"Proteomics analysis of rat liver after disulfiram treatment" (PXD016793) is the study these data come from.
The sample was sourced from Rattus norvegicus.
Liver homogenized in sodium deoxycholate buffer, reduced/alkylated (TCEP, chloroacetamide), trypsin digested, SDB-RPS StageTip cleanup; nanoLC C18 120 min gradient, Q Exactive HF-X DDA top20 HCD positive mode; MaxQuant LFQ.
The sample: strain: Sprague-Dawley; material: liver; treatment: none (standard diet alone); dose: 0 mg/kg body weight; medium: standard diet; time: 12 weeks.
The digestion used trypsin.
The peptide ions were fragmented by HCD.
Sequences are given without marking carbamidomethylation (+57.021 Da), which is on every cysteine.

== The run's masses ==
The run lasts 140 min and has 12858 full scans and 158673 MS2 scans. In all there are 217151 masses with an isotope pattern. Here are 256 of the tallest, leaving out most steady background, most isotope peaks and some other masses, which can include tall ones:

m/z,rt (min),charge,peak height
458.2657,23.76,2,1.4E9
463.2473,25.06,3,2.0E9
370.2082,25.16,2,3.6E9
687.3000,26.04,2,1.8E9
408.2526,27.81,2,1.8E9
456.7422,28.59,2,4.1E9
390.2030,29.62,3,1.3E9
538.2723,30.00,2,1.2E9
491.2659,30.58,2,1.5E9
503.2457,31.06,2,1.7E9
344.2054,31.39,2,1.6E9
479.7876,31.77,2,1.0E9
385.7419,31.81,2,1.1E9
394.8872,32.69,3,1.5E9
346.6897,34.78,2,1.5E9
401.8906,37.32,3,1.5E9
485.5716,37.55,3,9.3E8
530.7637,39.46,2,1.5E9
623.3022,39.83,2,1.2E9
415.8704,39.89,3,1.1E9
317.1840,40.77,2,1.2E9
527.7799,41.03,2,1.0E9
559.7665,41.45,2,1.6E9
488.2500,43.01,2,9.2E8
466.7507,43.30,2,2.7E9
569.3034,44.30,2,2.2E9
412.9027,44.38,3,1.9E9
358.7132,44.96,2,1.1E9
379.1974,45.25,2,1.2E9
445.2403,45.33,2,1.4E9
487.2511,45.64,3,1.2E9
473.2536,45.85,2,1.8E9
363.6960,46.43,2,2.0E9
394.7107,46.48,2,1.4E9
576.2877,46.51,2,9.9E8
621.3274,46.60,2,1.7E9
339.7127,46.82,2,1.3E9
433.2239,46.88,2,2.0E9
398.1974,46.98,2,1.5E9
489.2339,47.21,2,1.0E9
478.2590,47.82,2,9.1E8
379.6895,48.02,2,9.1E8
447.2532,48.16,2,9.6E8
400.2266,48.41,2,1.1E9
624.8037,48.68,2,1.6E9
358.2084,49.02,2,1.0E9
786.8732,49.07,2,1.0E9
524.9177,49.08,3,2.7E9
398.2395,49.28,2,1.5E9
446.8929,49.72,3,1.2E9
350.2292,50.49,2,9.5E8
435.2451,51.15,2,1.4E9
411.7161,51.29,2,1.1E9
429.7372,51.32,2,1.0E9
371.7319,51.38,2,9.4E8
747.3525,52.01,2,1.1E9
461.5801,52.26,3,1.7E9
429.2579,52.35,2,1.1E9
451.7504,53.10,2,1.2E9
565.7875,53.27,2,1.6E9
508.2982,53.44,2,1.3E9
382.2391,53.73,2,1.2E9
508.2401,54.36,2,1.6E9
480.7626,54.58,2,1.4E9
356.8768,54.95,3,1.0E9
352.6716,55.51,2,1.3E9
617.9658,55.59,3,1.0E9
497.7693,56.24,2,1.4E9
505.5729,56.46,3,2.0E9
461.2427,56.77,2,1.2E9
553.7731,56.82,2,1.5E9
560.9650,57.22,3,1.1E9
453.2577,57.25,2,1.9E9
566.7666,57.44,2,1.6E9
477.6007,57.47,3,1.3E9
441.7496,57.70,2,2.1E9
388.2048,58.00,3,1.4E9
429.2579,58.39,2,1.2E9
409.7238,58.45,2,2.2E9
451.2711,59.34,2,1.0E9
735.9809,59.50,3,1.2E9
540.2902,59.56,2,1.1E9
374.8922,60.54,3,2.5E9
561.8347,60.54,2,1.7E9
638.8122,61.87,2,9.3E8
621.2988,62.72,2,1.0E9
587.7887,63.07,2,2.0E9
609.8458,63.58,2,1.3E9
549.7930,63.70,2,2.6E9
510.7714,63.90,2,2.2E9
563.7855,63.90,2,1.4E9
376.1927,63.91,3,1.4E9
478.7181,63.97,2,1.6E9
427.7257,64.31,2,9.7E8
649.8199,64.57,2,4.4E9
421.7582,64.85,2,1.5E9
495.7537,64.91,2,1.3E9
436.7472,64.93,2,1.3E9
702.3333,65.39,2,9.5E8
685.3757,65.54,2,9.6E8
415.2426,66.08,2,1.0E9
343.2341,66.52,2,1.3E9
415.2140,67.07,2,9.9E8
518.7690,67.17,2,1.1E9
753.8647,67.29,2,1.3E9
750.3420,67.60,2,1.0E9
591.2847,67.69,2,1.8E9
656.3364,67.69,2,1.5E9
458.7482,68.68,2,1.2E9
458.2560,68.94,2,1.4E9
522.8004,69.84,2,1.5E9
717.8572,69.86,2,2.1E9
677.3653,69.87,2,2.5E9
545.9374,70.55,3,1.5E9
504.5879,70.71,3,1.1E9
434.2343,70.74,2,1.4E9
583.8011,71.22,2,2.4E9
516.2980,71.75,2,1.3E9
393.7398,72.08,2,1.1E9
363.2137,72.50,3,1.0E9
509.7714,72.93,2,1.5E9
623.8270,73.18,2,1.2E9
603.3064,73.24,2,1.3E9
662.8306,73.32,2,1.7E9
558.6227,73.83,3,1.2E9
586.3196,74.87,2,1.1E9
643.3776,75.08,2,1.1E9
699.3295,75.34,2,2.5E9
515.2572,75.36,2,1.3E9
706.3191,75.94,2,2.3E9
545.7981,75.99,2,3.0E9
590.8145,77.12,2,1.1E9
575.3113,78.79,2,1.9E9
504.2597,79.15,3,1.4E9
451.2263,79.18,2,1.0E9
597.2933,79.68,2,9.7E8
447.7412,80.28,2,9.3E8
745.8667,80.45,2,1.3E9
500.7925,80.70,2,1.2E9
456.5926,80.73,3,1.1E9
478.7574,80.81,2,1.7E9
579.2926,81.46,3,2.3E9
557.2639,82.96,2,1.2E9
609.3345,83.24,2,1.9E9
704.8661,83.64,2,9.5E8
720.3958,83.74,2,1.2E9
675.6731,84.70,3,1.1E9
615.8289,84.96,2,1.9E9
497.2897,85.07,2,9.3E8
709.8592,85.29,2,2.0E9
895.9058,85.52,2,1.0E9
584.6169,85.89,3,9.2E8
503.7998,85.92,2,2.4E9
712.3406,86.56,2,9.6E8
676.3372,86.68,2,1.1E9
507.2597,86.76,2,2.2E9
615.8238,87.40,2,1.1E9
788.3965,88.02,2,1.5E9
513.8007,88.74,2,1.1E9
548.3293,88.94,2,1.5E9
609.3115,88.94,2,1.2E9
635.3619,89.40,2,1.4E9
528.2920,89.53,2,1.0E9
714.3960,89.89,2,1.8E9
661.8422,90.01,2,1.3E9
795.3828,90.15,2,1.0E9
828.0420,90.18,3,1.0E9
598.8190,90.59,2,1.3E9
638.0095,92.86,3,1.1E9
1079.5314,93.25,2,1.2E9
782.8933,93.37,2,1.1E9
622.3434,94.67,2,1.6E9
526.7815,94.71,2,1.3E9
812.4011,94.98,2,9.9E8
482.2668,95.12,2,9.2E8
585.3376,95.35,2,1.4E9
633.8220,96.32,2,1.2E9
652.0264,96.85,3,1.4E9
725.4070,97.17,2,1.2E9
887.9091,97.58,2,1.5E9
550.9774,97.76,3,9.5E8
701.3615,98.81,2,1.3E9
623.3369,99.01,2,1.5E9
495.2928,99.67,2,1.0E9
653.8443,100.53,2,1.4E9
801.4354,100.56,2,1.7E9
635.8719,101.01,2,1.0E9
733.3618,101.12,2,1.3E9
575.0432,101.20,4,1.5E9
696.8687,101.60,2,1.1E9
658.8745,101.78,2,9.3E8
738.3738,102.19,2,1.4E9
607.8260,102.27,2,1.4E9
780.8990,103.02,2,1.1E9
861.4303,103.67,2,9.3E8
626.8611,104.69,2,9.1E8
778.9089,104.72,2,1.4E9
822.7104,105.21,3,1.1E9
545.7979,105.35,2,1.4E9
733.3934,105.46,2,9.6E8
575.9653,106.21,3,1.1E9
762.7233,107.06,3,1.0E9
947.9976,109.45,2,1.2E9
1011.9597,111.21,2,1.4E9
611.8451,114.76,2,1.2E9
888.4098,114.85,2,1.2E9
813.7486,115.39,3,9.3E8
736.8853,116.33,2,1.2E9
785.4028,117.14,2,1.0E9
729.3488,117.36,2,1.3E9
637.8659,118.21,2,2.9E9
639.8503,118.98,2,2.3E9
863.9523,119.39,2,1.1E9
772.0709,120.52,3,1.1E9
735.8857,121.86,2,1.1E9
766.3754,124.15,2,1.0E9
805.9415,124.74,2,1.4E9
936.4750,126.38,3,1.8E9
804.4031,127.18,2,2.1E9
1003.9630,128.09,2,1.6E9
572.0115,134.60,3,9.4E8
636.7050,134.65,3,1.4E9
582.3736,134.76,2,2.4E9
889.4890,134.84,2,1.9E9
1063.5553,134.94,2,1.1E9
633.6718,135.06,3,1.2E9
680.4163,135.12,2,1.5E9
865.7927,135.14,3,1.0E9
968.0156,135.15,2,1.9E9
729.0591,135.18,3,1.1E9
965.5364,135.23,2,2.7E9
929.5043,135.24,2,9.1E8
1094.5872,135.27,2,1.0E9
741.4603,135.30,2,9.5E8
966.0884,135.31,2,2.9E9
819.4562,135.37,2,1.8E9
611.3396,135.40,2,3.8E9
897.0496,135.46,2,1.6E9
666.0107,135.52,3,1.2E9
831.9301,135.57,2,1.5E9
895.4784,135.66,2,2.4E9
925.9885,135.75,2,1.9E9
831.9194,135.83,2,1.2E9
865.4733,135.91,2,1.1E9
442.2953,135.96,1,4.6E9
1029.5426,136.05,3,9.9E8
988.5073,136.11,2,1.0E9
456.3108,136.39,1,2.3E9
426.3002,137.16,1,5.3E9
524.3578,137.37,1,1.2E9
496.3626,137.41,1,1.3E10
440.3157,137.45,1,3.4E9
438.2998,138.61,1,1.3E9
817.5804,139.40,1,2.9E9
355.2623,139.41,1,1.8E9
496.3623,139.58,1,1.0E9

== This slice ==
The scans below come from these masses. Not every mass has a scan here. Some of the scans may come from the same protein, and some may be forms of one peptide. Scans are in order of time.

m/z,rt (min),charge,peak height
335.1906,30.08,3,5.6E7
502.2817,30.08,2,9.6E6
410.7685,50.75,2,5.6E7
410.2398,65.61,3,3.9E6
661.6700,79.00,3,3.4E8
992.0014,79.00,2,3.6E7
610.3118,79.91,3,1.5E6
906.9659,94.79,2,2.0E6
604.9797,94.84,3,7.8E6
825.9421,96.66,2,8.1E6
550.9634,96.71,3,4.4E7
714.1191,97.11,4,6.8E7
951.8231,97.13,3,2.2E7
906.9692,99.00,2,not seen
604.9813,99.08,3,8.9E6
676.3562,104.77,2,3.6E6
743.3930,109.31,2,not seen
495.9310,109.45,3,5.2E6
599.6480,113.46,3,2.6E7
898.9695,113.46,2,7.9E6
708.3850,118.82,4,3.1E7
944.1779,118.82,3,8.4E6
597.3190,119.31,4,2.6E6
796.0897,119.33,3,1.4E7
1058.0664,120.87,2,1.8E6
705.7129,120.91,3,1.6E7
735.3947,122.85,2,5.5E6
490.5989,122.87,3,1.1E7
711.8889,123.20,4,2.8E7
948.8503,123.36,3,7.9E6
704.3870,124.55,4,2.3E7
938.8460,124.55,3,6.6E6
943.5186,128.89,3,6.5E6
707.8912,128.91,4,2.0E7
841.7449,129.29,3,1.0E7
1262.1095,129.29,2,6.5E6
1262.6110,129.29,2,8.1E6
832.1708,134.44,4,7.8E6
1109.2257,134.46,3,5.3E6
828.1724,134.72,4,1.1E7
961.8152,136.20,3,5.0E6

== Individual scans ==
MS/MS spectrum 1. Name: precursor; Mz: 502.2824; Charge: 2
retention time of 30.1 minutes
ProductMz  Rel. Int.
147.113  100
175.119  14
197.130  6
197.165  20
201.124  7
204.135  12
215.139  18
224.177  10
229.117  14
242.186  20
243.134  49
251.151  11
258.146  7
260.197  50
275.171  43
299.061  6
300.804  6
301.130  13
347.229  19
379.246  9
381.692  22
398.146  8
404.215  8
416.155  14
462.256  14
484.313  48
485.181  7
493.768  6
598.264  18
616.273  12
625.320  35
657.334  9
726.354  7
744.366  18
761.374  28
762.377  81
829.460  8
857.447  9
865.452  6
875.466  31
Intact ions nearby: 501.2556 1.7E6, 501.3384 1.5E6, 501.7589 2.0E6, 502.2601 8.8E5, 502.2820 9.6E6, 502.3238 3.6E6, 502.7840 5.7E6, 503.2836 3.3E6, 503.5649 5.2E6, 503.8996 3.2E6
Peptide call: KIHYDSIK, firm
Identified fragments: y1 at 147.113, y2 at 260.197, y3 at 347.229, y4 at 462.256, y5 at 625.320, y6 at 762.377, y6^2 at 381.692, y7 at 875.466, b2 at 242.186, b3 at 379.246, b5 at 657.334, b6 at 744.366, b7 at 857.447, b2-H2O at 224.177, b6-H2O at 726.354, a7 at 829.460, parent-NH3^2 at 493.768, int(SI) at 201.124, int(IH) at 251.151, int(HY) at 301.130, int(HYD) at 416.155

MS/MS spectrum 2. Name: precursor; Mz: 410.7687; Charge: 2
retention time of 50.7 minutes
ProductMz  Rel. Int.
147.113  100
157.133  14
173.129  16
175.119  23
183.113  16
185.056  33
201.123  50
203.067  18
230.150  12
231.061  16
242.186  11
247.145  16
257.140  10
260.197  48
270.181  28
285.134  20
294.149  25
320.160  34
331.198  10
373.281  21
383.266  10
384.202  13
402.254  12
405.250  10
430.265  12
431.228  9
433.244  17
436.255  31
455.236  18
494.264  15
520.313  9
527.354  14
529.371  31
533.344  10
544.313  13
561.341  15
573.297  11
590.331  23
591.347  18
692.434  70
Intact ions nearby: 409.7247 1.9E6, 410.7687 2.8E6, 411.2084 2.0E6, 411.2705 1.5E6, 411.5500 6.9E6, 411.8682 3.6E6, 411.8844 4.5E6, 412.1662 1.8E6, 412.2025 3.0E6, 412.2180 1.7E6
Peptide call: KYGVLLK, firm
Identified fragments: y1 at 147.113, y2 at 260.197, y3 at 373.281, y5 at 529.371, y6 at 692.434, b5 at 561.341, y2-H2O at 242.186, b4-NH3 at 431.228, b5-NH3 at 544.313, a5 at 533.344, parent-NH3^2 at 402.254, int(GVL) at 270.181, int(YGV) at 320.160, int(GVLL) at 383.266, int(YGVL) at 433.244

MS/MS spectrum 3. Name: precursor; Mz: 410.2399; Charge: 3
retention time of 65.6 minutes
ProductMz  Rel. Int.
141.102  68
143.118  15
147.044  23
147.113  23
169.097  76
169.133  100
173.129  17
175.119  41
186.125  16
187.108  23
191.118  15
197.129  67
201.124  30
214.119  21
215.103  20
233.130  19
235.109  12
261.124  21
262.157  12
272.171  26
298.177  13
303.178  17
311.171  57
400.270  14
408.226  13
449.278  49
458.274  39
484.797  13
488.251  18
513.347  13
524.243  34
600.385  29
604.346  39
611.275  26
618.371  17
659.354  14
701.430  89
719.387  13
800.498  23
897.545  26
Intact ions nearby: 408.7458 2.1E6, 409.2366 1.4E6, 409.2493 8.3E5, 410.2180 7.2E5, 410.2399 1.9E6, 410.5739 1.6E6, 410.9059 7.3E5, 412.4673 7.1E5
Peptide call: YPAPVTSLKPR, firm
Identified fragments: y1 at 175.119, y2 at 272.171, y3 at 400.270, y4 at 513.347, y5 at 600.385, y6 at 701.430, y7 at 800.498, y8 at 897.545, y8^2 at 449.278, y9^2 at 484.797, b2 at 261.124, a2 at 233.130, int(PVT) at 298.177

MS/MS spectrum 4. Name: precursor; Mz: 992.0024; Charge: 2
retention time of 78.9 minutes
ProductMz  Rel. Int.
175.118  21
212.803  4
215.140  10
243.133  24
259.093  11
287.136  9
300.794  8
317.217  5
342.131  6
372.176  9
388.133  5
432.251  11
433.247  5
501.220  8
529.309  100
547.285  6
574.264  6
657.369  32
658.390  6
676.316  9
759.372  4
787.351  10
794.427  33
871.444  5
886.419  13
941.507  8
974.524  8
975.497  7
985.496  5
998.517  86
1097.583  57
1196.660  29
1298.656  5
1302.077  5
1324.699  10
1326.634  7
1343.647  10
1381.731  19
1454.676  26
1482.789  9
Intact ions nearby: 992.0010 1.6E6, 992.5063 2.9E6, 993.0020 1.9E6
Peptide call: LEEETGQVVGFHQPGSIR, firm
Identified fragments: y1 at 175.118, y4 at 432.251, y5 at 529.309, y6 at 657.369, y7 at 794.427, y8 at 941.507, y9 at 998.517, y10 at 1097.583, y11 at 1196.660, y12 at 1324.699, y13 at 1381.731, y14 at 1482.789, b2 at 243.133, b3 at 372.176, b4 at 501.220, b7 at 787.351, b8 at 886.419, b9 at 985.496, b12 at 1326.634, b13 at 1454.676, a2 at 215.140, int(EE) at 259.093, int(TGQ) at 287.136, int(EEE) at 388.133

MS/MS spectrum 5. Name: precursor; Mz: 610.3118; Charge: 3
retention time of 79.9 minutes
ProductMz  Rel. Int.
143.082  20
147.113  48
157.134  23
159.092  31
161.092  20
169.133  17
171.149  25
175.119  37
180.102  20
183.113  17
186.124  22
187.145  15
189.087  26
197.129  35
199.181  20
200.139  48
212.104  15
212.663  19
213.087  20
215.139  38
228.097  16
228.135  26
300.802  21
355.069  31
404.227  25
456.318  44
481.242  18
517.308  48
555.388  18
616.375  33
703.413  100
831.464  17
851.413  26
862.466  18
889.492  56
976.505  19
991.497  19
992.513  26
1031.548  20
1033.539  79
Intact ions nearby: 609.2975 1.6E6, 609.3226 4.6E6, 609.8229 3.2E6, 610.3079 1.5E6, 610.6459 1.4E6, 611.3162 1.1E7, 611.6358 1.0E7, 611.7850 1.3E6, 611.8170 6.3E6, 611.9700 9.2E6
Peptide call: ITEHVEAAM[+15.9949]EM[+15.9949]VPVLK, good
Identified fragments: y1 at 147.113, y4 at 456.318, y5 at 555.388, y7 at 831.464, b2 at 215.139, b4 at 481.242, b2-H2O at 197.129, a2 at 187.145

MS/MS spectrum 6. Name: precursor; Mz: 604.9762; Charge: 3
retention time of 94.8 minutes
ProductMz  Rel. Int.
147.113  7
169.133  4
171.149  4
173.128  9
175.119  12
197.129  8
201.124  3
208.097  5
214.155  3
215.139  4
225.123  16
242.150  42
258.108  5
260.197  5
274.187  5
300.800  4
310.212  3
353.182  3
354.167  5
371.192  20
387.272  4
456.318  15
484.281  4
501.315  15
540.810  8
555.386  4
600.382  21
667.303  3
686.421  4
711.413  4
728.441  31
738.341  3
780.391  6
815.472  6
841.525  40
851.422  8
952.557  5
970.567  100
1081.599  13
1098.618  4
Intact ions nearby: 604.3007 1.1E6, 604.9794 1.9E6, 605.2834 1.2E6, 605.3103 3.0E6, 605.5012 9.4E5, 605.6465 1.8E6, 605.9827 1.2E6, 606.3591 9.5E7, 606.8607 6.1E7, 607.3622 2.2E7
Against scan 5, this peptide measures about 16.01 Da lighter. The peaks in common include that scan's b2, y1, y4 and y5. Moved by the same mass: scan 5's y7 to 815.472.
Peptide call: ITEHVEAAM[+15.9949]EMVPVLK, good
Identified fragments: y1 at 147.113, y2 at 260.197, y4 at 456.318, y5 at 555.386, y6 at 686.421, y7 at 815.472, b2 at 215.139, b7 at 780.391, b8 at 851.422, b2-H2O at 197.129

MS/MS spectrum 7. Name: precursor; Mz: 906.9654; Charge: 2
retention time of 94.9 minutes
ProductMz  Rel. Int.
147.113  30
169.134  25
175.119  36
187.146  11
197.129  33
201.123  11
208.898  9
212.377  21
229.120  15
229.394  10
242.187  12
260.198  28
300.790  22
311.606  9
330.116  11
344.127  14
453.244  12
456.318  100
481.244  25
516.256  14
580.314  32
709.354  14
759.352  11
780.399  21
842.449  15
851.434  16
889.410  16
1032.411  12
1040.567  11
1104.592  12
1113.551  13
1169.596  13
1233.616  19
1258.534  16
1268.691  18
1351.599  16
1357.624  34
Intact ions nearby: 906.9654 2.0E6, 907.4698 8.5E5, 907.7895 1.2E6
Same neutral mass as scan 6, at another charge and at about the same time. Recurring here: scan 6's b7, b8, y1, y2 and y4.
Peptide call: ITEHVEAAM[+15.9949]EMVPVLK, fair; ITEHVEAAMEM[+15.9949]VPVLK, speculative
The doubt is over which residue is modified.
Identified fragments, taking the likeliest candidate: y1 at 147.113, y2 at 260.198, y4 at 456.318, y10 at 1104.592, y11 at 1233.616, b4 at 481.244, b5 at 580.314, b6 at 709.354, b7 at 780.399, b8 at 851.434, b11 at 1258.534, b12 at 1357.624, y2-H2O at 242.187, y12-CH4SO at 1268.691, b2-H2O at 197.129, a2 at 187.146, a4 at 453.244, int(VE-CO) at 201.123, int(VE) at 229.120

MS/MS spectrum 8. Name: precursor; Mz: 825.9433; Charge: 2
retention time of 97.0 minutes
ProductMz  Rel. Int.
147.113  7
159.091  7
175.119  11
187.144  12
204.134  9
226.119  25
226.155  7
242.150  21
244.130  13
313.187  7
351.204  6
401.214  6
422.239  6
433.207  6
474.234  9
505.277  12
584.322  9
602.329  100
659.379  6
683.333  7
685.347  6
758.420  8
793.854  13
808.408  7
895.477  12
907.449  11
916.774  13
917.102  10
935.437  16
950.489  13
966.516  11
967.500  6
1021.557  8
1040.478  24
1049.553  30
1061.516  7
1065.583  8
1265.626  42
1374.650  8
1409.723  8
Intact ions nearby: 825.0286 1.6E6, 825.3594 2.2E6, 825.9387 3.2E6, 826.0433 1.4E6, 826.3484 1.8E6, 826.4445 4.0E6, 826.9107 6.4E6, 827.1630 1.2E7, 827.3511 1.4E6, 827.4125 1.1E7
Peptide call: LQASWVAHGVPPGFGK, firm
Identified fragments: y1 at 147.113, y2 at 204.134, y3 at 351.204, y5 at 505.277, y6 at 602.329, y8 at 758.420, y9 at 895.477, y10 at 966.516, y11 at 1065.583, y14 at 1409.723, b2 at 242.150, b3 at 313.187, b9 at 950.489, b10 at 1049.553, a10 at 1021.557, imm. W at 159.091

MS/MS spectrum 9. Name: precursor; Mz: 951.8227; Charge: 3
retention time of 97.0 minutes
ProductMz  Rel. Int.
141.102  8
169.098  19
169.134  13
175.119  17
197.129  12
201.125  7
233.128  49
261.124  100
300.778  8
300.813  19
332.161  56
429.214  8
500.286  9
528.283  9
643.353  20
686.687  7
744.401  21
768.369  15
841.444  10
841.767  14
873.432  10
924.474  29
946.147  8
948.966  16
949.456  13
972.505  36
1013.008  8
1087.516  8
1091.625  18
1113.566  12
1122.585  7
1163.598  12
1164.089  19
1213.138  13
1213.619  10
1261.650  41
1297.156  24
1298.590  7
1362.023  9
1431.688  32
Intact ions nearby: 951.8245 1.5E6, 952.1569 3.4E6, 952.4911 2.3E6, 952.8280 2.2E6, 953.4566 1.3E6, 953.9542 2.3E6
Compared with scan 3, the neutral mass is about 1624.75 Da heavier. Shared peaks include scan 3's b2 and y1. Shifted by that mass, divided by the ion's charge: scan 3's y8^2 to 1261.650 (y23^2 here).
Peptide call: YPAPVTSLKPRPDGTWDVETPQGSVR, firm
Identified fragments: y1 at 175.119, y6 at 643.353, y7 at 744.401, y9 at 972.505, y13 at 1431.688, y17^2 at 948.966, y18^2 at 1013.008, y21^2 at 1163.598, y22^2 at 1213.138, y23^2 at 1261.650, y23^3 at 841.444, b2 at 261.124, b3 at 332.161, b4 at 429.214, b5 at 528.283, a2 at 233.128, a5 at 500.286, parent-NH3^3 at 946.147, int(PA-CO) at 141.102, int(PA) at 169.098, int(PV-CO) at 169.134, int(PV) at 197.129, int(VT) at 201.125

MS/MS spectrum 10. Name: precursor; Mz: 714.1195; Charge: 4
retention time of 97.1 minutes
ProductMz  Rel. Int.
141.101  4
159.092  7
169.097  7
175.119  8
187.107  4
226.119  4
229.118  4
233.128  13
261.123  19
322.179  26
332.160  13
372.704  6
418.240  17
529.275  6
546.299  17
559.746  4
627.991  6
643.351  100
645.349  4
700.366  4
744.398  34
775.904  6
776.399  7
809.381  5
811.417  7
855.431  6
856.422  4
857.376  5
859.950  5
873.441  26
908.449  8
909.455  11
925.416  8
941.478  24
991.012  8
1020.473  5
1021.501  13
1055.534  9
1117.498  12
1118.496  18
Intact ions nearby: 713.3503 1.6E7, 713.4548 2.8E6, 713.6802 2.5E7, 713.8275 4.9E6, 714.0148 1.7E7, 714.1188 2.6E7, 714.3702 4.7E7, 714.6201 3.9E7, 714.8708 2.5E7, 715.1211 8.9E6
The same neutral mass as scan 9, in a different charge state and at about the same time. Recurring here: that scan's b2, b3, y1, y6 and y7.
Peptide call: YPAPVTSLKPRPDGTWDVETPQGSVR, good
Identified fragments: y1 at 175.119, y4 at 418.240, y5 at 546.299, y6 at 643.351, y6^2 at 322.179, y7 at 744.398, y7^2 at 372.704, y8 at 873.441, b2 at 261.123, b3 at 332.160, b17^2 at 941.478, b17^3 at 627.991, b18^2 at 991.012, b19^2 at 1055.534, y5-NH3 at 529.275, y8-H2O at 855.431, y8-NH3 at 856.422, a2 at 233.128, int(PA-CO) at 141.101, int(PA) at 169.097, int(SV) at 187.107, int(PQ) at 226.119, int(VE) at 229.118, imm. W at 159.092
Further peaks fit a co-eluting peptide: KFFQEEVIPYHEEWEK [z=3] - b6 at 809.381, y6 at 857.376, b7 at 908.449, y8 at 1117.498

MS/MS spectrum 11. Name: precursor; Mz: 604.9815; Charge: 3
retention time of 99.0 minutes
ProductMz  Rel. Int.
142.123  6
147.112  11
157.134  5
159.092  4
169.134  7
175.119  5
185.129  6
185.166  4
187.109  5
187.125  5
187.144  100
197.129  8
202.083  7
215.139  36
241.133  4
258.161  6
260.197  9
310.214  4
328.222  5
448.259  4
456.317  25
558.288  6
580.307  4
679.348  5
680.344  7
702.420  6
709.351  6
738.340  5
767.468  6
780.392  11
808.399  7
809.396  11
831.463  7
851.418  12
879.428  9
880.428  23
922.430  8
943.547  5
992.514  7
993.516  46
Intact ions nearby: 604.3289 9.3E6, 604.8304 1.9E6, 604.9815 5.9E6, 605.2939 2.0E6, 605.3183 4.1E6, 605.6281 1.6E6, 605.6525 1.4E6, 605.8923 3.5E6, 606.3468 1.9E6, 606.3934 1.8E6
Same precursor as scan 6, but 4 min later. A modification may sit on another residue here, which would move the fragments between the two sites. The peaks in common include scan 6's b2, b7, b8, y1, y2 and y4.
Peptide call: ITEHVEAAMEM[+15.9949]VPVLK, firm
Identified fragments: y1 at 147.112, y2 at 260.197, y4 at 456.317, y6 at 702.420, y7 at 831.463, b2 at 215.139, b5 at 580.307, b6 at 709.351, b7 at 780.392, b8 at 851.418, y7-CH4SO at 767.468, b2-H2O at 197.129, a2 at 187.144, int(PVL) at 310.214

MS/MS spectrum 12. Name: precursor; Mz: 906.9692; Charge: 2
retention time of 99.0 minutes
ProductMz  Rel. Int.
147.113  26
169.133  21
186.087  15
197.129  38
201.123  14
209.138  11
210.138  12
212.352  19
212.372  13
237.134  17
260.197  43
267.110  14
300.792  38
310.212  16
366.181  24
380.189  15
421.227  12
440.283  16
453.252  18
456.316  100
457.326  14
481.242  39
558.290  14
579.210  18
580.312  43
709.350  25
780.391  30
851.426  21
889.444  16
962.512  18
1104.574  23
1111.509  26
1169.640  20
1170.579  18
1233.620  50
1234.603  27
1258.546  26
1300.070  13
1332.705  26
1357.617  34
Same neutral mass as scan 11, in a different charge state and at about the same time. The peaks in common include that scan's b5, b6, b7, b8, y1, y2 and y4.
Peptide call: ITEHVEAAMEM[+15.9949]VPVLK, good; ITEHVEAAM[+15.9949]EMVPVLK, speculative
The doubt is over which residue is modified.
Identified fragments, taking the likeliest candidate: y1 at 147.113, y2 at 260.197, y4 at 456.316, y8 at 962.512, y10 at 1104.574, y11 at 1233.620, y12 at 1332.705, b4 at 481.242, b5 at 580.312, b6 at 709.350, b7 at 780.391, b8 at 851.426, b10 at 1111.509, b11 at 1258.546, b12 at 1357.617, b2-H2O at 197.129, int(HV-CO) at 209.138, int(HV) at 237.134, int(EH) at 267.110, int(PVL) at 310.212

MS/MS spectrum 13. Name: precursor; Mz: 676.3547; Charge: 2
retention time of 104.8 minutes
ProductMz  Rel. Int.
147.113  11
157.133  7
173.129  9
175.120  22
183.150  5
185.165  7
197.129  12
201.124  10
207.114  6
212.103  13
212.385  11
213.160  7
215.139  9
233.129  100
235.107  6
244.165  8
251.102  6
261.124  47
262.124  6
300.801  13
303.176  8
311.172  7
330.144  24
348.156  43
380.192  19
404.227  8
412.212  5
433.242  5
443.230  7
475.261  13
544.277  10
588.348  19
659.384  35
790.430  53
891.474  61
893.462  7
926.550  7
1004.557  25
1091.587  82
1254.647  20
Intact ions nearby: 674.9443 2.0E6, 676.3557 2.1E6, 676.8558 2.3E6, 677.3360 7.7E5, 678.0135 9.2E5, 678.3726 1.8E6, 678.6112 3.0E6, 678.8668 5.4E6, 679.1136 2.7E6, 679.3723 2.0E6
Peptide call: PYSLTMALATGAR, firm
Identified fragments: y1 at 175.120, y3 at 303.176, y4 at 404.227, y5 at 475.261, y6 at 588.348, y7 at 659.384, y8 at 790.430, y9 at 891.474, y10 at 1004.557, y11 at 1091.587, y12 at 1254.647, b2 at 261.124, b3 at 348.156, b3-H2O at 330.144, b4-H2O at 443.230, b5-H2O at 544.277, a2 at 233.129, int(SL-CO) at 173.129, int(LT-H2O) at 197.129, int(SL) at 201.124, int(LT) at 215.139, int(YS) at 251.102

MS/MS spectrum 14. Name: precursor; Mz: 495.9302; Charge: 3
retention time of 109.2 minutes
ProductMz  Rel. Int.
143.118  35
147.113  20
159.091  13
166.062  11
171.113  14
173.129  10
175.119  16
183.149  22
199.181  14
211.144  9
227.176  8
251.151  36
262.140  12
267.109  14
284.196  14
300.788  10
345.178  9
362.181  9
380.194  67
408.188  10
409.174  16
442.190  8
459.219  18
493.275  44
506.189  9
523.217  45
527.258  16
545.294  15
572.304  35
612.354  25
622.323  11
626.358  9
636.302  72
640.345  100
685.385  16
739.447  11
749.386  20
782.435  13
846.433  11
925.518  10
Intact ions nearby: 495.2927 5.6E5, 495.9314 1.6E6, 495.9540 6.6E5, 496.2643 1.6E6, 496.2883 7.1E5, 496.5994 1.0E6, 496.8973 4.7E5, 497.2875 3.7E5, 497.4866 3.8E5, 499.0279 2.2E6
Peptide call: IHELFPLLNM[+15.9949]DK, firm
Identified fragments: y1 at 147.113, y2 at 262.140, y3 at 409.174, y4 at 523.217, y5 at 636.302, y6 at 749.386, y7 at 846.433, b2 at 251.151, b3 at 380.194, b4 at 493.275, b5 at 640.345, y3-CH4SO at 345.178, y4-CH4SO at 459.219, y4-NH3 at 506.189, y5-CH4SO at 572.304, y6-CH4SO at 685.385, y7-CH4SO at 782.435, b3-H2O at 362.181, a5 at 612.354, int(PL-CO) at 183.149, int(LL-CO) at 199.181, int(PL) at 211.144, int(LL) at 227.176, int(HE) at 267.109, int(HELF) at 527.258

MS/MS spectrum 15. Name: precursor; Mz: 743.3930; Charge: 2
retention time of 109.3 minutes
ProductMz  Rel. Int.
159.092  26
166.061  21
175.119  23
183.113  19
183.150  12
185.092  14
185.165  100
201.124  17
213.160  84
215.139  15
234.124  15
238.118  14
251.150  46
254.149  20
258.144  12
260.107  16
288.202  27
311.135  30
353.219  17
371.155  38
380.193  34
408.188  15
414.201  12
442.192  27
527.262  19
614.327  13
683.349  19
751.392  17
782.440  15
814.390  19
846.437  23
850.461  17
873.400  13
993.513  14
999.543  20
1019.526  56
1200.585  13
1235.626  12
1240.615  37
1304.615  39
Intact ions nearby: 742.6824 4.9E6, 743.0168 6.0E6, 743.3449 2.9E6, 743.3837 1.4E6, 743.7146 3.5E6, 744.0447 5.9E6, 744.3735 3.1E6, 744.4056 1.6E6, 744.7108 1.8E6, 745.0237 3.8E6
The same neutral mass as scan 14, in a different charge state and at about the same time. Shared peaks include that scan's b2, b3 and y7.
Peptide call: IHELFPLLNM[+15.9949]DK, good
Identified fragments: y7 at 846.437, y8 at 993.513, y10 at 1235.626, b2 at 251.150, b3 at 380.193, y7-CH4SO at 782.440

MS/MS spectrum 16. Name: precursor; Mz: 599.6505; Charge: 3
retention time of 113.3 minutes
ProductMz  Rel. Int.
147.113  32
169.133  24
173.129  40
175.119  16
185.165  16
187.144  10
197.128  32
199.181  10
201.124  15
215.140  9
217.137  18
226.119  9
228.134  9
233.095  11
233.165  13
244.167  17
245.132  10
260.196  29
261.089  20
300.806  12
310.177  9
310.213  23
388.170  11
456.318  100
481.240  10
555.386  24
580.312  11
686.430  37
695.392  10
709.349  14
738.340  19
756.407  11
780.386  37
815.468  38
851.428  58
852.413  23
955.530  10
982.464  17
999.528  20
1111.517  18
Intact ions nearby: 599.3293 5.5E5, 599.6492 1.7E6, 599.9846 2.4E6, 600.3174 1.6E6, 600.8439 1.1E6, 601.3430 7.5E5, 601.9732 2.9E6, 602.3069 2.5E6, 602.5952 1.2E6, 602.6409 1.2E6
Relative to scan 6, the neutral mass is about 15.98 Da lighter. Recurring here: scan 6's b7, b8, y1, y2, y4, y5, y6 and y7.
Peptide call: ITEHVEAAMEMVPVLK, firm
Identified fragments: y1 at 147.113, y2 at 260.196, y4 at 456.318, y5 at 555.386, y6 at 686.430, y7 at 815.468, b2 at 215.140, b4 at 481.240, b5 at 580.312, b6 at 709.349, b7 at 780.386, b8 at 851.428, b9 at 982.464, b10 at 1111.517, y9-H2O at 999.528, b2-H2O at 197.128, a2 at 187.144, int(ME-CO) at 233.095, int(ME) at 261.089, int(PVL) at 310.213

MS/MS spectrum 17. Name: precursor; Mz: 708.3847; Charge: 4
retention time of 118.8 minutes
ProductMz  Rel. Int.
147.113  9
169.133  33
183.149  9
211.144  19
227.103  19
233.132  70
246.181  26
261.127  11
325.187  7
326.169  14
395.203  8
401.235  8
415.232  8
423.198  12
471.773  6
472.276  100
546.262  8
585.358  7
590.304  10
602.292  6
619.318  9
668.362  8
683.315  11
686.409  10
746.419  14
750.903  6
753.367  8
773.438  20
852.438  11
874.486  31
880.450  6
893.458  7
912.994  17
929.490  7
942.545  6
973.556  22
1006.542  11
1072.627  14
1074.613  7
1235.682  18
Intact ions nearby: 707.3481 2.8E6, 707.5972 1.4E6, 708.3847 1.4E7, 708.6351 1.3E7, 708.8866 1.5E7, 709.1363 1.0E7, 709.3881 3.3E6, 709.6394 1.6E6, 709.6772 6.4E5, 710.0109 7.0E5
Peptide call: M[+15.9949]IGLDHPLIPVQHQYVVTSTIPEVK, firm
Identified fragments: y1 at 147.113, y2 at 246.181, y4 at 472.276, y5 at 585.358, y6 at 686.409, y7 at 773.438, y8 at 874.486, y9 at 973.556, y10 at 1072.627, y11 at 1235.682, y13^2 at 750.903, y16^2 at 912.994, y19^2 at 1074.613, b2 at 261.127, b5 at 546.262, b6 at 683.315, b8 at 893.458, b9 at 1006.542, b16^2 at 929.490, b6-CH4SO at 619.318, b9-CH4SO at 942.545, a2 at 233.132, int(PL-CO) at 183.149, int(PL) at 211.144, int(PE) at 227.103, int(PVQ) at 325.187, int(PEV) at 326.169, int(GLDH) at 423.198, int(PVQHQ) at 590.304, int(PVQHQY) at 753.367

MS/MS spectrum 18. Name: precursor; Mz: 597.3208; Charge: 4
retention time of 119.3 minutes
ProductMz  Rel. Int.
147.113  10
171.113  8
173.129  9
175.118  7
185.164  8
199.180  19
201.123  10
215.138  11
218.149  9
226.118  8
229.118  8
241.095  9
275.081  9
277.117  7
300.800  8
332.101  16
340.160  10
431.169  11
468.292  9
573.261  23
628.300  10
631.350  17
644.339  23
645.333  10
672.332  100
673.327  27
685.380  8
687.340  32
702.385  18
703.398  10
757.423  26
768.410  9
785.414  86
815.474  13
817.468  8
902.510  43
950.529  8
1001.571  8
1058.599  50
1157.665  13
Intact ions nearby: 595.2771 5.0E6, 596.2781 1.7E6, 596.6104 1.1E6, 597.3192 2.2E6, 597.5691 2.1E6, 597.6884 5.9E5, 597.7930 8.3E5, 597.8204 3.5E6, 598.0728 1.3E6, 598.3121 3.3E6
Peptide call: DRAETVIIGGGCVGVSLAYHLAK, firm
Identified fragments: y1 at 147.113, y2 at 218.149, y4 at 468.292, y5 at 631.350, y6 at 702.385, y7 at 815.474, y8 at 902.510, y9 at 1001.571, y10 at 1058.599, y11 at 1157.665, b5 at 573.261, b6 at 672.332, b7 at 785.414, y2-NH3 at 201.123, a6 at 644.339, a7 at 757.423, int(IG) at 171.113, int(GGC) at 275.081, int(GGGC) at 332.101

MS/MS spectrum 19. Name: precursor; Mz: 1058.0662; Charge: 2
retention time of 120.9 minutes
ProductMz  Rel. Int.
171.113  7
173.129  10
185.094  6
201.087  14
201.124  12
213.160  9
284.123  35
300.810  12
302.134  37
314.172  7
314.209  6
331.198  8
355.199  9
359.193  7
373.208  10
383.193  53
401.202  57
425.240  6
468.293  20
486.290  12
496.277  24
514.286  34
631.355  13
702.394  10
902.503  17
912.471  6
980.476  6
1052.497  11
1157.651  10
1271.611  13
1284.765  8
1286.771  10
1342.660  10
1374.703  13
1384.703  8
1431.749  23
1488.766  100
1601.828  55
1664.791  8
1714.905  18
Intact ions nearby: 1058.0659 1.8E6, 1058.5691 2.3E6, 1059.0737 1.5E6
Compared with scan 18, the neutral mass is about 271.14 Da lighter. Shared peaks include that scan's y4, y5, y6, y8 and y11. Moved by the same mass: that scan's b6 to 401.202 (b4 here), b7 to 514.286 (b5 here).
Peptide call: AETVIIGGGCVGVSLAYHLAK, firm
Identified fragments: y4 at 468.293, y5 at 631.355, y6 at 702.394, y8 at 902.503, y11 at 1157.651, y13 at 1374.703, y14 at 1431.749, y15 at 1488.766, y16 at 1601.828, y17 at 1714.905, b2 at 201.087, b3 at 302.134, b4 at 401.202, b5 at 514.286, y2-NH3 at 201.124, y3-NH3 at 314.209, b3-H2O at 284.123, b4-H2O at 383.193, b5-H2O at 496.277, a4 at 373.208, a5 at 486.290, int(IG) at 171.113, int(VI) at 213.160

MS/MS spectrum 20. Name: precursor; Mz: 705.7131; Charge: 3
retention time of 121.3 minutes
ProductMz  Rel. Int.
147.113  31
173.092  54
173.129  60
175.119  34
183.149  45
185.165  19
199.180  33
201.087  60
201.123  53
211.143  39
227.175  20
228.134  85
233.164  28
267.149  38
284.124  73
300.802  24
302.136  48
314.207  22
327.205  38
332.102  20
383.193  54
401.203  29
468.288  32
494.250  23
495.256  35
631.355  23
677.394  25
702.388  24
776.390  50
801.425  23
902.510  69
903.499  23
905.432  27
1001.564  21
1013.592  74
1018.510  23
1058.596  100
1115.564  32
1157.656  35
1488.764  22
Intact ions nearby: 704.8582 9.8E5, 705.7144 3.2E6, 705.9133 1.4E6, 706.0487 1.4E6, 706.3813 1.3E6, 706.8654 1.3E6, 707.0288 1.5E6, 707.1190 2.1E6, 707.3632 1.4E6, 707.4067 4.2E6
Same neutral mass as scan 19, in a different charge state and at about the same time. The peaks in common include that scan's b3, b4, y4, y5, y6, y8, y11 and y15.
Peptide call: AETVIIGGGCVGVSLAYHLAK, firm
Identified fragments: y1 at 147.113, y4 at 468.288, y5 at 631.355, y6 at 702.388, y8 at 902.510, y9 at 1001.564, y10 at 1058.596, y11 at 1157.656, y15 at 1488.764, y16^2 at 801.425, b2 at 201.087, b3 at 302.136, b4 at 401.203, y2-NH3 at 201.123, y3-NH3 at 314.207, b3-H2O at 284.124, b4-H2O at 383.193, a2 at 173.092, int(II-CO) at 199.180, int(II) at 227.175, int(IGG) at 228.134, int(GGGC) at 332.102

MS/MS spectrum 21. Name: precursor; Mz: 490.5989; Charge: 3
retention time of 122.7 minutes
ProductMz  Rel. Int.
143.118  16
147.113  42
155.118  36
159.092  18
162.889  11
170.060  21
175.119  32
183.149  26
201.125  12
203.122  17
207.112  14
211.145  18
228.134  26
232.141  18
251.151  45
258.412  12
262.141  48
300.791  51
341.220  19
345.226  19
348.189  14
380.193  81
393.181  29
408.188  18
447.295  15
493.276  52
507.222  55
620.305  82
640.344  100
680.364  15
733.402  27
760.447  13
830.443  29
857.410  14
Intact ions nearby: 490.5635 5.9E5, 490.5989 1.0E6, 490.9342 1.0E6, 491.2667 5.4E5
Relative to scan 14, this peptide measures about 15.99 Da lighter. The peaks in common include that scan's b2, b3, b4, b5, y1 and y2. Moved by the same mass: that scan's y3 to 393.181, y4 to 507.222, y5 to 620.305, y7 to 830.443.
Peptide call: IHELFPLLNMDK, firm
Identified fragments: y1 at 147.113, y2 at 262.141, y3 at 393.181, y4 at 507.222, y5 at 620.305, y7 at 830.443, b2 at 251.151, b3 at 380.193, b4 at 493.276, b5 at 640.344, int(PL-CO) at 183.149, int(PL) at 211.145, int(LN) at 228.134, int(LLN) at 341.220

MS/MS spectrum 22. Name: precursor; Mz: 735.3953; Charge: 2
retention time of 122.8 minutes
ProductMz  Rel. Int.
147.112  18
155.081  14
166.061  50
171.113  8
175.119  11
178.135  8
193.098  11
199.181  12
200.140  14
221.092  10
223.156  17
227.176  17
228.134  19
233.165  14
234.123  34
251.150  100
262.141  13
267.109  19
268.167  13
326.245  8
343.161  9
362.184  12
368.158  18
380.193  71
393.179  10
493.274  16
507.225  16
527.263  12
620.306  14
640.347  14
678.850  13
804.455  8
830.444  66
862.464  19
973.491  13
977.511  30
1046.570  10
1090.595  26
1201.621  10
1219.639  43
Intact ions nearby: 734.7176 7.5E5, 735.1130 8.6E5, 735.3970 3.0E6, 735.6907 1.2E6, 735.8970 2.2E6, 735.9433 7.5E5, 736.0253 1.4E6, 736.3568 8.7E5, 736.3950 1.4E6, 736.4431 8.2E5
Same neutral mass as scan 21, in a different charge state and at about the same time. Recurring here: that scan's b4, b5, y1, y2, y3, y4, y5 and y7.
Peptide call: IHELFPLLNMDK, firm
Identified fragments: y1 at 147.112, y2 at 262.141, y3 at 393.179, y4 at 507.225, y5 at 620.306, y7 at 830.444, y8 at 977.511, y9 at 1090.595, y10 at 1219.639, y11^2 at 678.850, b2 at 251.150, b3 at 380.193, b4 at 493.274, b5 at 640.347, y10-H2O at 1201.621, b3-H2O at 362.184, a2 at 223.156, int(LL-CO) at 199.181, int(LN-CO) at 200.140, int(LL) at 227.176, int(LN) at 228.134, int(HE) at 267.109, int(HELF) at 527.263

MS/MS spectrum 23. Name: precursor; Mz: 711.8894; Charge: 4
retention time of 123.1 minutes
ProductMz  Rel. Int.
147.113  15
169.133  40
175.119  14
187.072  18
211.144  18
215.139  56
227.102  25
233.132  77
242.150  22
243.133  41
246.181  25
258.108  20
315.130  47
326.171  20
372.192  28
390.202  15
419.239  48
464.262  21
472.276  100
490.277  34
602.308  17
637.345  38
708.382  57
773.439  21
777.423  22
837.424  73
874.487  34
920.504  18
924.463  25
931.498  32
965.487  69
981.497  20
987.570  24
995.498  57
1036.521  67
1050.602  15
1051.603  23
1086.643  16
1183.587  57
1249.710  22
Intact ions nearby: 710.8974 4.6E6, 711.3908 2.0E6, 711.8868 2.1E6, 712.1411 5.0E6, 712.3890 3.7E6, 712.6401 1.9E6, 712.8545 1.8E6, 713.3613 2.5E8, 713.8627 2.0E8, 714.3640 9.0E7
Peptide call: M[+15.9949]IGLDHPLIPVQHQYVITSTIPEVK, good
Identified fragments: y1 at 147.113, y2 at 246.181, y4 at 472.276, y7 at 773.439, y8 at 874.487, y9 at 987.570, y10 at 1086.643, y11 at 1249.710, a2 at 233.132, int(PEV) at 326.171

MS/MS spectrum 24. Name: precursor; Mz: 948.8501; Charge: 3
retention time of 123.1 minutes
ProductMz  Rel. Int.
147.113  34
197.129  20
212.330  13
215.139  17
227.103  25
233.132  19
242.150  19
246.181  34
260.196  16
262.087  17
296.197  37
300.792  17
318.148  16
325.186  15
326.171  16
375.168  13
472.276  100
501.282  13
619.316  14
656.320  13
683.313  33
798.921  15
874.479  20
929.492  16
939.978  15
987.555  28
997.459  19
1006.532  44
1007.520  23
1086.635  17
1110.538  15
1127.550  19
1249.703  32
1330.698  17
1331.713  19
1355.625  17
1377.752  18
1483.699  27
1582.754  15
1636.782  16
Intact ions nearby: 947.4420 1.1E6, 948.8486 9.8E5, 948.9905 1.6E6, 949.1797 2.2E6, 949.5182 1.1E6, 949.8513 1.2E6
The same neutral mass as scan 23, in a different charge state and at about the same time. Recurring here: scan 23's y1, y2, y4, y8, y9, y10 and y11.
Peptide call: M[+15.9949]IGLDHPLIPVQHQYVITSTIPEVK, firm
Identified fragments: y1 at 147.113, y2 at 246.181, y4 at 472.276, y8 at 874.479, y9 at 987.555, y10 at 1086.635, y11 at 1249.703, y12 at 1377.752, b3 at 318.148, b6 at 683.313, b9 at 1006.532, b12 at 1330.698, b16^2 at 929.492, b2-CH4SO at 197.129, b6-CH4SO at 619.316, a2 at 233.132, int(IT) at 215.139, int(PE) at 227.103, int(PVQ) at 325.186, int(PEV) at 326.171, b12 M+1 at 1331.713

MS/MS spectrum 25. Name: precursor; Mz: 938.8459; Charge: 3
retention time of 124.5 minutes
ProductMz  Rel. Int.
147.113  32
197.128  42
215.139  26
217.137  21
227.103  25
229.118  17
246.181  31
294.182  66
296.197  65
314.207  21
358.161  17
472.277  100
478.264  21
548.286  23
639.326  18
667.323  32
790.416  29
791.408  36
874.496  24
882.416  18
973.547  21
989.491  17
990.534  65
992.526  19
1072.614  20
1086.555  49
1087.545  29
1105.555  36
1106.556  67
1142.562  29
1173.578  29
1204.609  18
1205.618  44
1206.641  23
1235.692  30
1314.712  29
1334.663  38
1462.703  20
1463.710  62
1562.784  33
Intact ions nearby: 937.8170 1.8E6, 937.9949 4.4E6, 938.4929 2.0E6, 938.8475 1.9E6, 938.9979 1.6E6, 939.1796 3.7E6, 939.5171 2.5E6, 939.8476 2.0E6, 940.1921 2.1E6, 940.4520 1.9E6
Relative to scan 17, the neutral mass is about 15.99 Da lighter. Recurring here: scan 17's y1, y2, y4, y8, y9, y10 and y11. Moved by the same mass: that scan's b6 to 667.323, b9 to 990.534.
Peptide call: MIGLDHPLIPVQHQYVVTSTIPEVK, good
Identified fragments: y1 at 147.113, y2 at 246.181, y4 at 472.277, y8 at 874.496, y9 at 973.547, y10 at 1072.614, y11 at 1235.692, b6 at 667.323, b9 at 990.534, b12 at 1314.712, b14^2 at 790.416, b14-NH3 at 1562.784, a2 at 217.137, a6 at 639.326

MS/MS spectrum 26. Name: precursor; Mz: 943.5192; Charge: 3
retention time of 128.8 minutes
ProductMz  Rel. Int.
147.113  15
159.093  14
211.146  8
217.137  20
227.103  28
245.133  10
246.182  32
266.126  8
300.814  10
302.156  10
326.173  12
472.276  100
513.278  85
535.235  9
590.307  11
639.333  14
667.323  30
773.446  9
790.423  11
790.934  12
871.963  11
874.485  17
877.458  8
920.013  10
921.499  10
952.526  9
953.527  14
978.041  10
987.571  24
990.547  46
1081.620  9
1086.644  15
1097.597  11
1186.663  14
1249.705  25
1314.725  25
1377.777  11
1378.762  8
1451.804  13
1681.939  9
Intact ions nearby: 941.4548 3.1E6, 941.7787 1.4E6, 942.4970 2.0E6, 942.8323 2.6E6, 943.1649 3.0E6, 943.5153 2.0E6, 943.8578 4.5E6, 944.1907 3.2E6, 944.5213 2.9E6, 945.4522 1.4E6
Against scan 24, the neutral mass is about 15.99 Da lighter. Recurring here: that scan's y1, y2, y4, y8, y9, y10, y11 and y12. Moved by the same mass, divided by the ion's charge: that scan's b3 to 302.156, b6 to 667.323, b9 to 990.547, b12 to 1314.725, b16^2 to 921.499.
Peptide call: MIGLDHPLIPVQHQYVITSTIPEVK, firm
Identified fragments: y1 at 147.113, y2 at 246.182, y4 at 472.276, y7 at 773.446, y8 at 874.485, y9 at 987.571, y10 at 1086.644, y11 at 1249.705, y12 at 1377.777, y16^2 at 920.013, y19^2 at 1081.620, b2 at 245.133, b3 at 302.156, b6 at 667.323, b8 at 877.458, b9 at 990.547, b11 at 1186.663, b12 at 1314.725, b13 at 1451.804, b14^2 at 790.423, b15^2 at 871.963, b16^2 at 921.499, b17^2 at 978.041, a2 at 217.137, a6 at 639.333, int(PL) at 211.146, int(PE) at 227.103, int(QH) at 266.126, int(PEV) at 326.173, int(PVQHQ) at 590.307

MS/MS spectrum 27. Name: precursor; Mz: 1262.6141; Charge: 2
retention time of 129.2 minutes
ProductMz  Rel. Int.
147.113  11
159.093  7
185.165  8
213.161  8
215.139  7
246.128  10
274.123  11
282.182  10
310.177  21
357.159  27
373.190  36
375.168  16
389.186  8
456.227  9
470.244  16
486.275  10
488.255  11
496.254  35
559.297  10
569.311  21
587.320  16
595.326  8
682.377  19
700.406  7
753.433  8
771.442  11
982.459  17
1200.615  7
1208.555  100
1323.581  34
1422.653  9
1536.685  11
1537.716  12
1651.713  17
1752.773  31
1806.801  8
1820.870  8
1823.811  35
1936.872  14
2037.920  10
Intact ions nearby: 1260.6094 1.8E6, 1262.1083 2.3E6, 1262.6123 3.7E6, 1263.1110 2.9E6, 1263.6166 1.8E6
Peptide call: LVCLTLATDNVDPEGNESVWYK selected as M+1, firm
Identified fragments: y1 at 147.113, y2 at 310.177, y3 at 496.254, y4 at 595.326, y8 at 982.459, y10 at 1208.555, y11 at 1323.581, y12 at 1422.653, y13 at 1536.685, y14 at 1651.713, y15 at 1752.773, y16 at 1823.811, y17 at 1936.872, y18 at 2037.920, b2 at 213.161, b3 at 373.190, b4 at 486.275, b5 at 587.320, b6 at 700.406, b7 at 771.442, b11 at 1200.615, y16-NH3 at 1806.801, b5-H2O at 569.311, b7-H2O at 753.433, a2 at 185.165, int(LT) at 215.139, int(CL-CO) at 246.128, int(CL) at 274.123, int(CLT-H2O) at 357.159, int(CLT) at 375.168, int(CLTL) at 488.255, imm. W at 159.093

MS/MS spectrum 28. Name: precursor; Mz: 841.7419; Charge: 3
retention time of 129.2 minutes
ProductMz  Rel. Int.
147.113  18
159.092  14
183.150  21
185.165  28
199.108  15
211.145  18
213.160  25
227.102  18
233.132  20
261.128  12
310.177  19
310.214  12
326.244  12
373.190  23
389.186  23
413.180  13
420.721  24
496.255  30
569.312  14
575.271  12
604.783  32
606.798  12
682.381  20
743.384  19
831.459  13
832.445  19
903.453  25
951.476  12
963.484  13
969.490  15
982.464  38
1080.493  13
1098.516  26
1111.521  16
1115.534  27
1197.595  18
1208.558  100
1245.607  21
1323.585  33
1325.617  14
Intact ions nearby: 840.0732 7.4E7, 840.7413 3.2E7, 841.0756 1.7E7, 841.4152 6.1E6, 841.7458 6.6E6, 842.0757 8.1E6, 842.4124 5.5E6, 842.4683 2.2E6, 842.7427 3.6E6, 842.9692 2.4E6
Peptide call: LVCLTLATDNVDPEGNESVWYK, good
Identified fragments: y1 at 147.113, y2 at 310.177, y3 at 496.255, y8 at 982.464, y10 at 1208.558, y10^2 at 604.783, y11 at 1323.585, b2 at 213.160, b3 at 373.190, b5-H2O at 569.312, a2 at 185.165, int(PE-CO) at 199.108, int(PE) at 227.102, imm. W at 159.092
Further peaks fit a co-eluting peptide: M[+15.9949]LQWKPWEPLVEEPPANQWK [z=3] - b2 at 261.128, b3 at 389.186, y6 at 743.384, y9 at 1098.516, b8 at 1115.534, y10 at 1197.595

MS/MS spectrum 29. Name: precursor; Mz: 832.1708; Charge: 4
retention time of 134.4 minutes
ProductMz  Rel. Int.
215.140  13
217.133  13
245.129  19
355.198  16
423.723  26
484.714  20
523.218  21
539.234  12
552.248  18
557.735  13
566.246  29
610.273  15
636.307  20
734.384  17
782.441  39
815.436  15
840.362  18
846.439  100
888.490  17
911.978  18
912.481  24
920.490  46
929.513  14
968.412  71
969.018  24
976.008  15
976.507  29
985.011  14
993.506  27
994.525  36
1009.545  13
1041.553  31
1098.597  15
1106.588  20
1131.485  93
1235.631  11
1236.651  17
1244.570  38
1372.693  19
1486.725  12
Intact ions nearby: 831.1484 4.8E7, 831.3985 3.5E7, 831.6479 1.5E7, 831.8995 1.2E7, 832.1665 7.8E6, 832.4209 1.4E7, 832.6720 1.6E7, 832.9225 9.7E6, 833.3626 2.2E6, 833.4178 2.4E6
Relative to scan 15, the neutral mass is about 1839.88 Da heavier. Recurring here: scan 15's y7, y8 and y10.
Peptide call: TNWHATEQYIIEPEKIHELFPLLNM[+15.9949]DK, firm
Identified fragments: y4 at 523.218, y5 at 636.307, y7 at 846.439, y7^2 at 423.723, y8 at 993.506, y9 at 1106.588, y10 at 1235.631, y11 at 1372.693, y15^2 at 920.490, y16^2 at 985.011, y17^2 at 1041.553, b4 at 539.234, b5 at 610.273, b7 at 840.362, b8 at 968.412, b8^2 at 484.714, b9 at 1131.485, b9^2 at 566.246, b10 at 1244.570, y7-CH4SO at 782.441, y8-CH4SO at 929.513, y12-H2O^2 at 734.384, y15-CH4SO^2 at 888.490, y15-NH3^2 at 911.978, y16-H2O^2 at 976.008, y17-CH4SO^2 at 1009.545, b9-NH3^2 at 557.735, int(FP-CO) at 217.133, int(FP) at 245.129, int(PEK) at 355.198, y15-NH3^2 M+1 at 912.481, y16-H2O^2 M+1 at 976.507

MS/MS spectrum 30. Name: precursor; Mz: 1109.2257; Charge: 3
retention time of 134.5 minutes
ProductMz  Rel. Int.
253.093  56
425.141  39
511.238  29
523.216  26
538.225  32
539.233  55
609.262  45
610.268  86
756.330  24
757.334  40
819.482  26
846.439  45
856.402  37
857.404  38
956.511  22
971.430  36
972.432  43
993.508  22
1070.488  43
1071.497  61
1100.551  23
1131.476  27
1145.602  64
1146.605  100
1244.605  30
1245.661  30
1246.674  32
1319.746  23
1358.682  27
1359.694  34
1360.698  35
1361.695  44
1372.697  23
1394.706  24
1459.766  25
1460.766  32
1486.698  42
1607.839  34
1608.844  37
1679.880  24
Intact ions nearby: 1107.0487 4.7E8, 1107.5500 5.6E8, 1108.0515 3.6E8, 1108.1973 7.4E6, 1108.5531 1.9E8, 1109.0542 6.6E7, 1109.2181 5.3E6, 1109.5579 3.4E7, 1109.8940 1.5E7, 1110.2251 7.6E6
Same neutral mass as scan 29, in a different charge state and at about the same time. Shared peaks include scan 29's b4, b5, b9, y4, y7, y8 and y11.
Peptide call: TNWHATEQYIIEPEKIHELFPLLNM[+15.9949]DK, good
Identified fragments: y4 at 523.216, y7 at 846.439, y8 at 993.508, y11 at 1372.697, y22^2 at 1358.682, b4 at 539.233, b5 at 610.268, b9 at 1131.476, b12 at 1486.698, a4 at 511.238

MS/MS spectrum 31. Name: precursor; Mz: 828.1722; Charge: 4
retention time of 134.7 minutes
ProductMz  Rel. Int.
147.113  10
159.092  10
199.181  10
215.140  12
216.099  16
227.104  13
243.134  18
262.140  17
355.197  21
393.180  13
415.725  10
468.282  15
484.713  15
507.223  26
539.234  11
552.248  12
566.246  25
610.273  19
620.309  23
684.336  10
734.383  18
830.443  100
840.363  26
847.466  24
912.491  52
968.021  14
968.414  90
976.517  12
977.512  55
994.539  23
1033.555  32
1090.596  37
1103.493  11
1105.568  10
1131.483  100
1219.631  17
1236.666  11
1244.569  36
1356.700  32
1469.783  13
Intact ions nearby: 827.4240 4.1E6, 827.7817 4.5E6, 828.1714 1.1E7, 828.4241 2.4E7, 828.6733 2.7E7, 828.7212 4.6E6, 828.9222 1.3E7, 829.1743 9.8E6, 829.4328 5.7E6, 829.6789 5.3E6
Against scan 29, this peptide measures about 15.99 Da lighter. The peaks in common include scan 29's b4, b5, b7, b8, b8^2, b9, b9^2 and b10. Moved by the same mass, divided by the ion's charge: that scan's y4 to 507.223, y5 to 620.309, y7 to 830.443, y7^2 to 415.725, y8 to 977.512.
Peptide call: TNWHATEQYIIEPEKIHELFPLLNMDK, firm
Identified fragments: y1 at 147.113, y2 at 262.140, y3 at 393.180, y4 at 507.223, y5 at 620.309, y7 at 830.443, y7^2 at 415.725, y8 at 977.512, y9 at 1090.596, y10 at 1219.631, y11 at 1356.700, y12 at 1469.783, y15^2 at 912.491, y17^2 at 1033.555, b2 at 216.099, b4 at 539.234, b5 at 610.273, b7 at 840.363, b8 at 968.414, b8^2 at 484.713, b9 at 1131.483, b9^2 at 566.246, b10 at 1244.569, a9 at 1103.493, int(IE-CO) at 215.140, int(EP) at 227.104, int(IE) at 243.134, int(PEK) at 355.197, int(PEKI) at 468.282, int(PLLNMD) at 684.336, int(PEKIHE) at 734.383, imm. W at 159.092

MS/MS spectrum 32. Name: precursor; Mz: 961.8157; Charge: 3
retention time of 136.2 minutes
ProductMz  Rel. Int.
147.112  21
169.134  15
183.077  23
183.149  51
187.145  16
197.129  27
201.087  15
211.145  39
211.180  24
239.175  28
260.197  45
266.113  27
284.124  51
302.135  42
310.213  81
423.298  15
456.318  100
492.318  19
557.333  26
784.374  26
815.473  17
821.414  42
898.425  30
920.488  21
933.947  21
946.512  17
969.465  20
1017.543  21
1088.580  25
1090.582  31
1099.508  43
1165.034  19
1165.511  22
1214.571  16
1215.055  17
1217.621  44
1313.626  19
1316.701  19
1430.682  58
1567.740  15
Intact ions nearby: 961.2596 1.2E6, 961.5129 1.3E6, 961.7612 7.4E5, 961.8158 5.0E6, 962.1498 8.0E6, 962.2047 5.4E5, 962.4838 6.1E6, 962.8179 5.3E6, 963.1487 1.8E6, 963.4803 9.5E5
Against scan 16, this peptide measures about 1086.50 Da heavier. Recurring here: scan 16's y1, y2, y4 and y7. Moved by the same mass: that scan's b4 to 1567.740 (b13 here).
Peptide call: [-18.0106]-ELFESDLDRITEHVEAAMEMVPVLK, tentative
Identified fragments: y1 at 147.112, y2 at 260.197, y4 at 456.318, y7 at 815.473, y8 at 946.512, y9 at 1017.543, y10 at 1088.580, y11 at 1217.621, y12 at 1316.701, b12 at 1430.682, b13 at 1567.740, b13^2 at 784.374, b15^2 at 898.425, b16^2 at 933.947, b17^2 at 969.465, b19^2 at 1099.508, b20^2 at 1165.034, b21^2 at 1214.571, a2 at 197.129, int(EA-H2O) at 183.077, int(EA) at 201.087, int(PVL) at 310.213

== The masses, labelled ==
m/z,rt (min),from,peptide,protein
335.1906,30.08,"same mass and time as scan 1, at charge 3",KIHYDSIK,Dmgdh
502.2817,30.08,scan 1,KIHYDSIK,Dmgdh
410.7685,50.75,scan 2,KYGVLLK,Dmgdh
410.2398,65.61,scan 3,YPAPVTSLKPR,Dmgdh
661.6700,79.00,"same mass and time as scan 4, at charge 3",LEEETGQVVGFHQPGSIR,Dmgdh
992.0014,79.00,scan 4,LEEETGQVVGFHQPGSIR,Dmgdh
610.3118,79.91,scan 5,ITEHVEAAM[+15.9949]EM[+15.9949]VPVLK,Dmgdh
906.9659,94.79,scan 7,ITEHVEAAM[+15.9949]EMVPVLK (site uncertain),Dmgdh
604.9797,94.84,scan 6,ITEHVEAAM[+15.9949]EMVPVLK,Dmgdh
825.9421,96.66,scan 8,LQASWVAHGVPPGFGK,Dmgdh
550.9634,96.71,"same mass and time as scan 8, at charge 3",LQASWVAHGVPPGFGK,Dmgdh
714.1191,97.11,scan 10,YPAPVTSLKPRPDGTWDVETPQGSVR,Dmgdh
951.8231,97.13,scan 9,YPAPVTSLKPRPDGTWDVETPQGSVR,Dmgdh
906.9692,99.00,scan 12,ITEHVEAAMEM[+15.9949]VPVLK (site uncertain),Dmgdh
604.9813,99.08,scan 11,ITEHVEAAMEM[+15.9949]VPVLK,Dmgdh
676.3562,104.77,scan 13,PYSLTMALATGAR,Dmgdh
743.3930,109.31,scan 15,IHELFPLLNM[+15.9949]DK,Dmgdh
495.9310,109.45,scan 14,IHELFPLLNM[+15.9949]DK,Dmgdh
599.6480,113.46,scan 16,ITEHVEAAMEMVPVLK,Dmgdh
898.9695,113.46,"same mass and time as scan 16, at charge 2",ITEHVEAAMEMVPVLK,Dmgdh
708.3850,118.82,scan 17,M[+15.9949]IGLDHPLIPVQHQYVVTSTIPEVK,Dmgdh
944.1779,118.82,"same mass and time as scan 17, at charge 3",M[+15.9949]IGLDHPLIPVQHQYVVTSTIPEVK,Dmgdh
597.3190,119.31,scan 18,DRAETVIIGGGCVGVSLAYHLAK,Dmgdh
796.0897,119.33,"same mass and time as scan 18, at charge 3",DRAETVIIGGGCVGVSLAYHLAK,Dmgdh
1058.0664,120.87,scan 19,AETVIIGGGCVGVSLAYHLAK,Dmgdh
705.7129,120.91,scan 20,AETVIIGGGCVGVSLAYHLAK,Dmgdh
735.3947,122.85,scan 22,IHELFPLLNMDK,Dmgdh
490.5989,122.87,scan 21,IHELFPLLNMDK,Dmgdh
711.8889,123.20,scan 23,M[+15.9949]IGLDHPLIPVQHQYVITSTIPEVK,a variant or close relative of Dmgdh
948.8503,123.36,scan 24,M[+15.9949]IGLDHPLIPVQHQYVITSTIPEVK,a variant or close relative of Dmgdh
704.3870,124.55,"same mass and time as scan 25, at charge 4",MIGLDHPLIPVQHQYVVTSTIPEVK,Dmgdh
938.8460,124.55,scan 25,MIGLDHPLIPVQHQYVVTSTIPEVK,Dmgdh
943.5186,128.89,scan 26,MIGLDHPLIPVQHQYVITSTIPEVK,a variant or close relative of Dmgdh
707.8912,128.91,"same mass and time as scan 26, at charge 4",MIGLDHPLIPVQHQYVITSTIPEVK,a variant or close relative of Dmgdh
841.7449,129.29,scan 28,LVCLTLATDNVDPEGNESVWYK,a variant or close relative of Dmgdh
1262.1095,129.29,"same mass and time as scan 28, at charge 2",LVCLTLATDNVDPEGNESVWYK,a variant or close relative of Dmgdh
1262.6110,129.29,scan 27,LVCLTLATDNVDPEGNESVWYK selected as M+1,a variant or close relative of Dmgdh
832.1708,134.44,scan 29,TNWHATEQYIIEPEKIHELFPLLNM[+15.9949]DK,Dmgdh
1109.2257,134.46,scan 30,TNWHATEQYIIEPEKIHELFPLLNM[+15.9949]DK,Dmgdh
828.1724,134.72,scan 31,TNWHATEQYIIEPEKIHELFPLLNMDK,Dmgdh
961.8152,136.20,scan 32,[-18.0106]-ELFESDLDRITEHVEAAMEMVPVLK (uncertain),"Dmgdh, if the peptide is right"

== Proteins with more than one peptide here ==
- Scans 1, 2, 3, 4, 5, 6, 7, 8, 9, 10, 11, 12, 13, 14, 15, 16, 17, 18, 19, 20, 21, 22, 23, 24, 25, 26, 27, 28, 29, 30 and 31: 15 peptides of Dimethylglycine dehydrogenase, mitochondrial (Dmgdh, Q63342) or of its close relatives. Scan 32 may belong here too.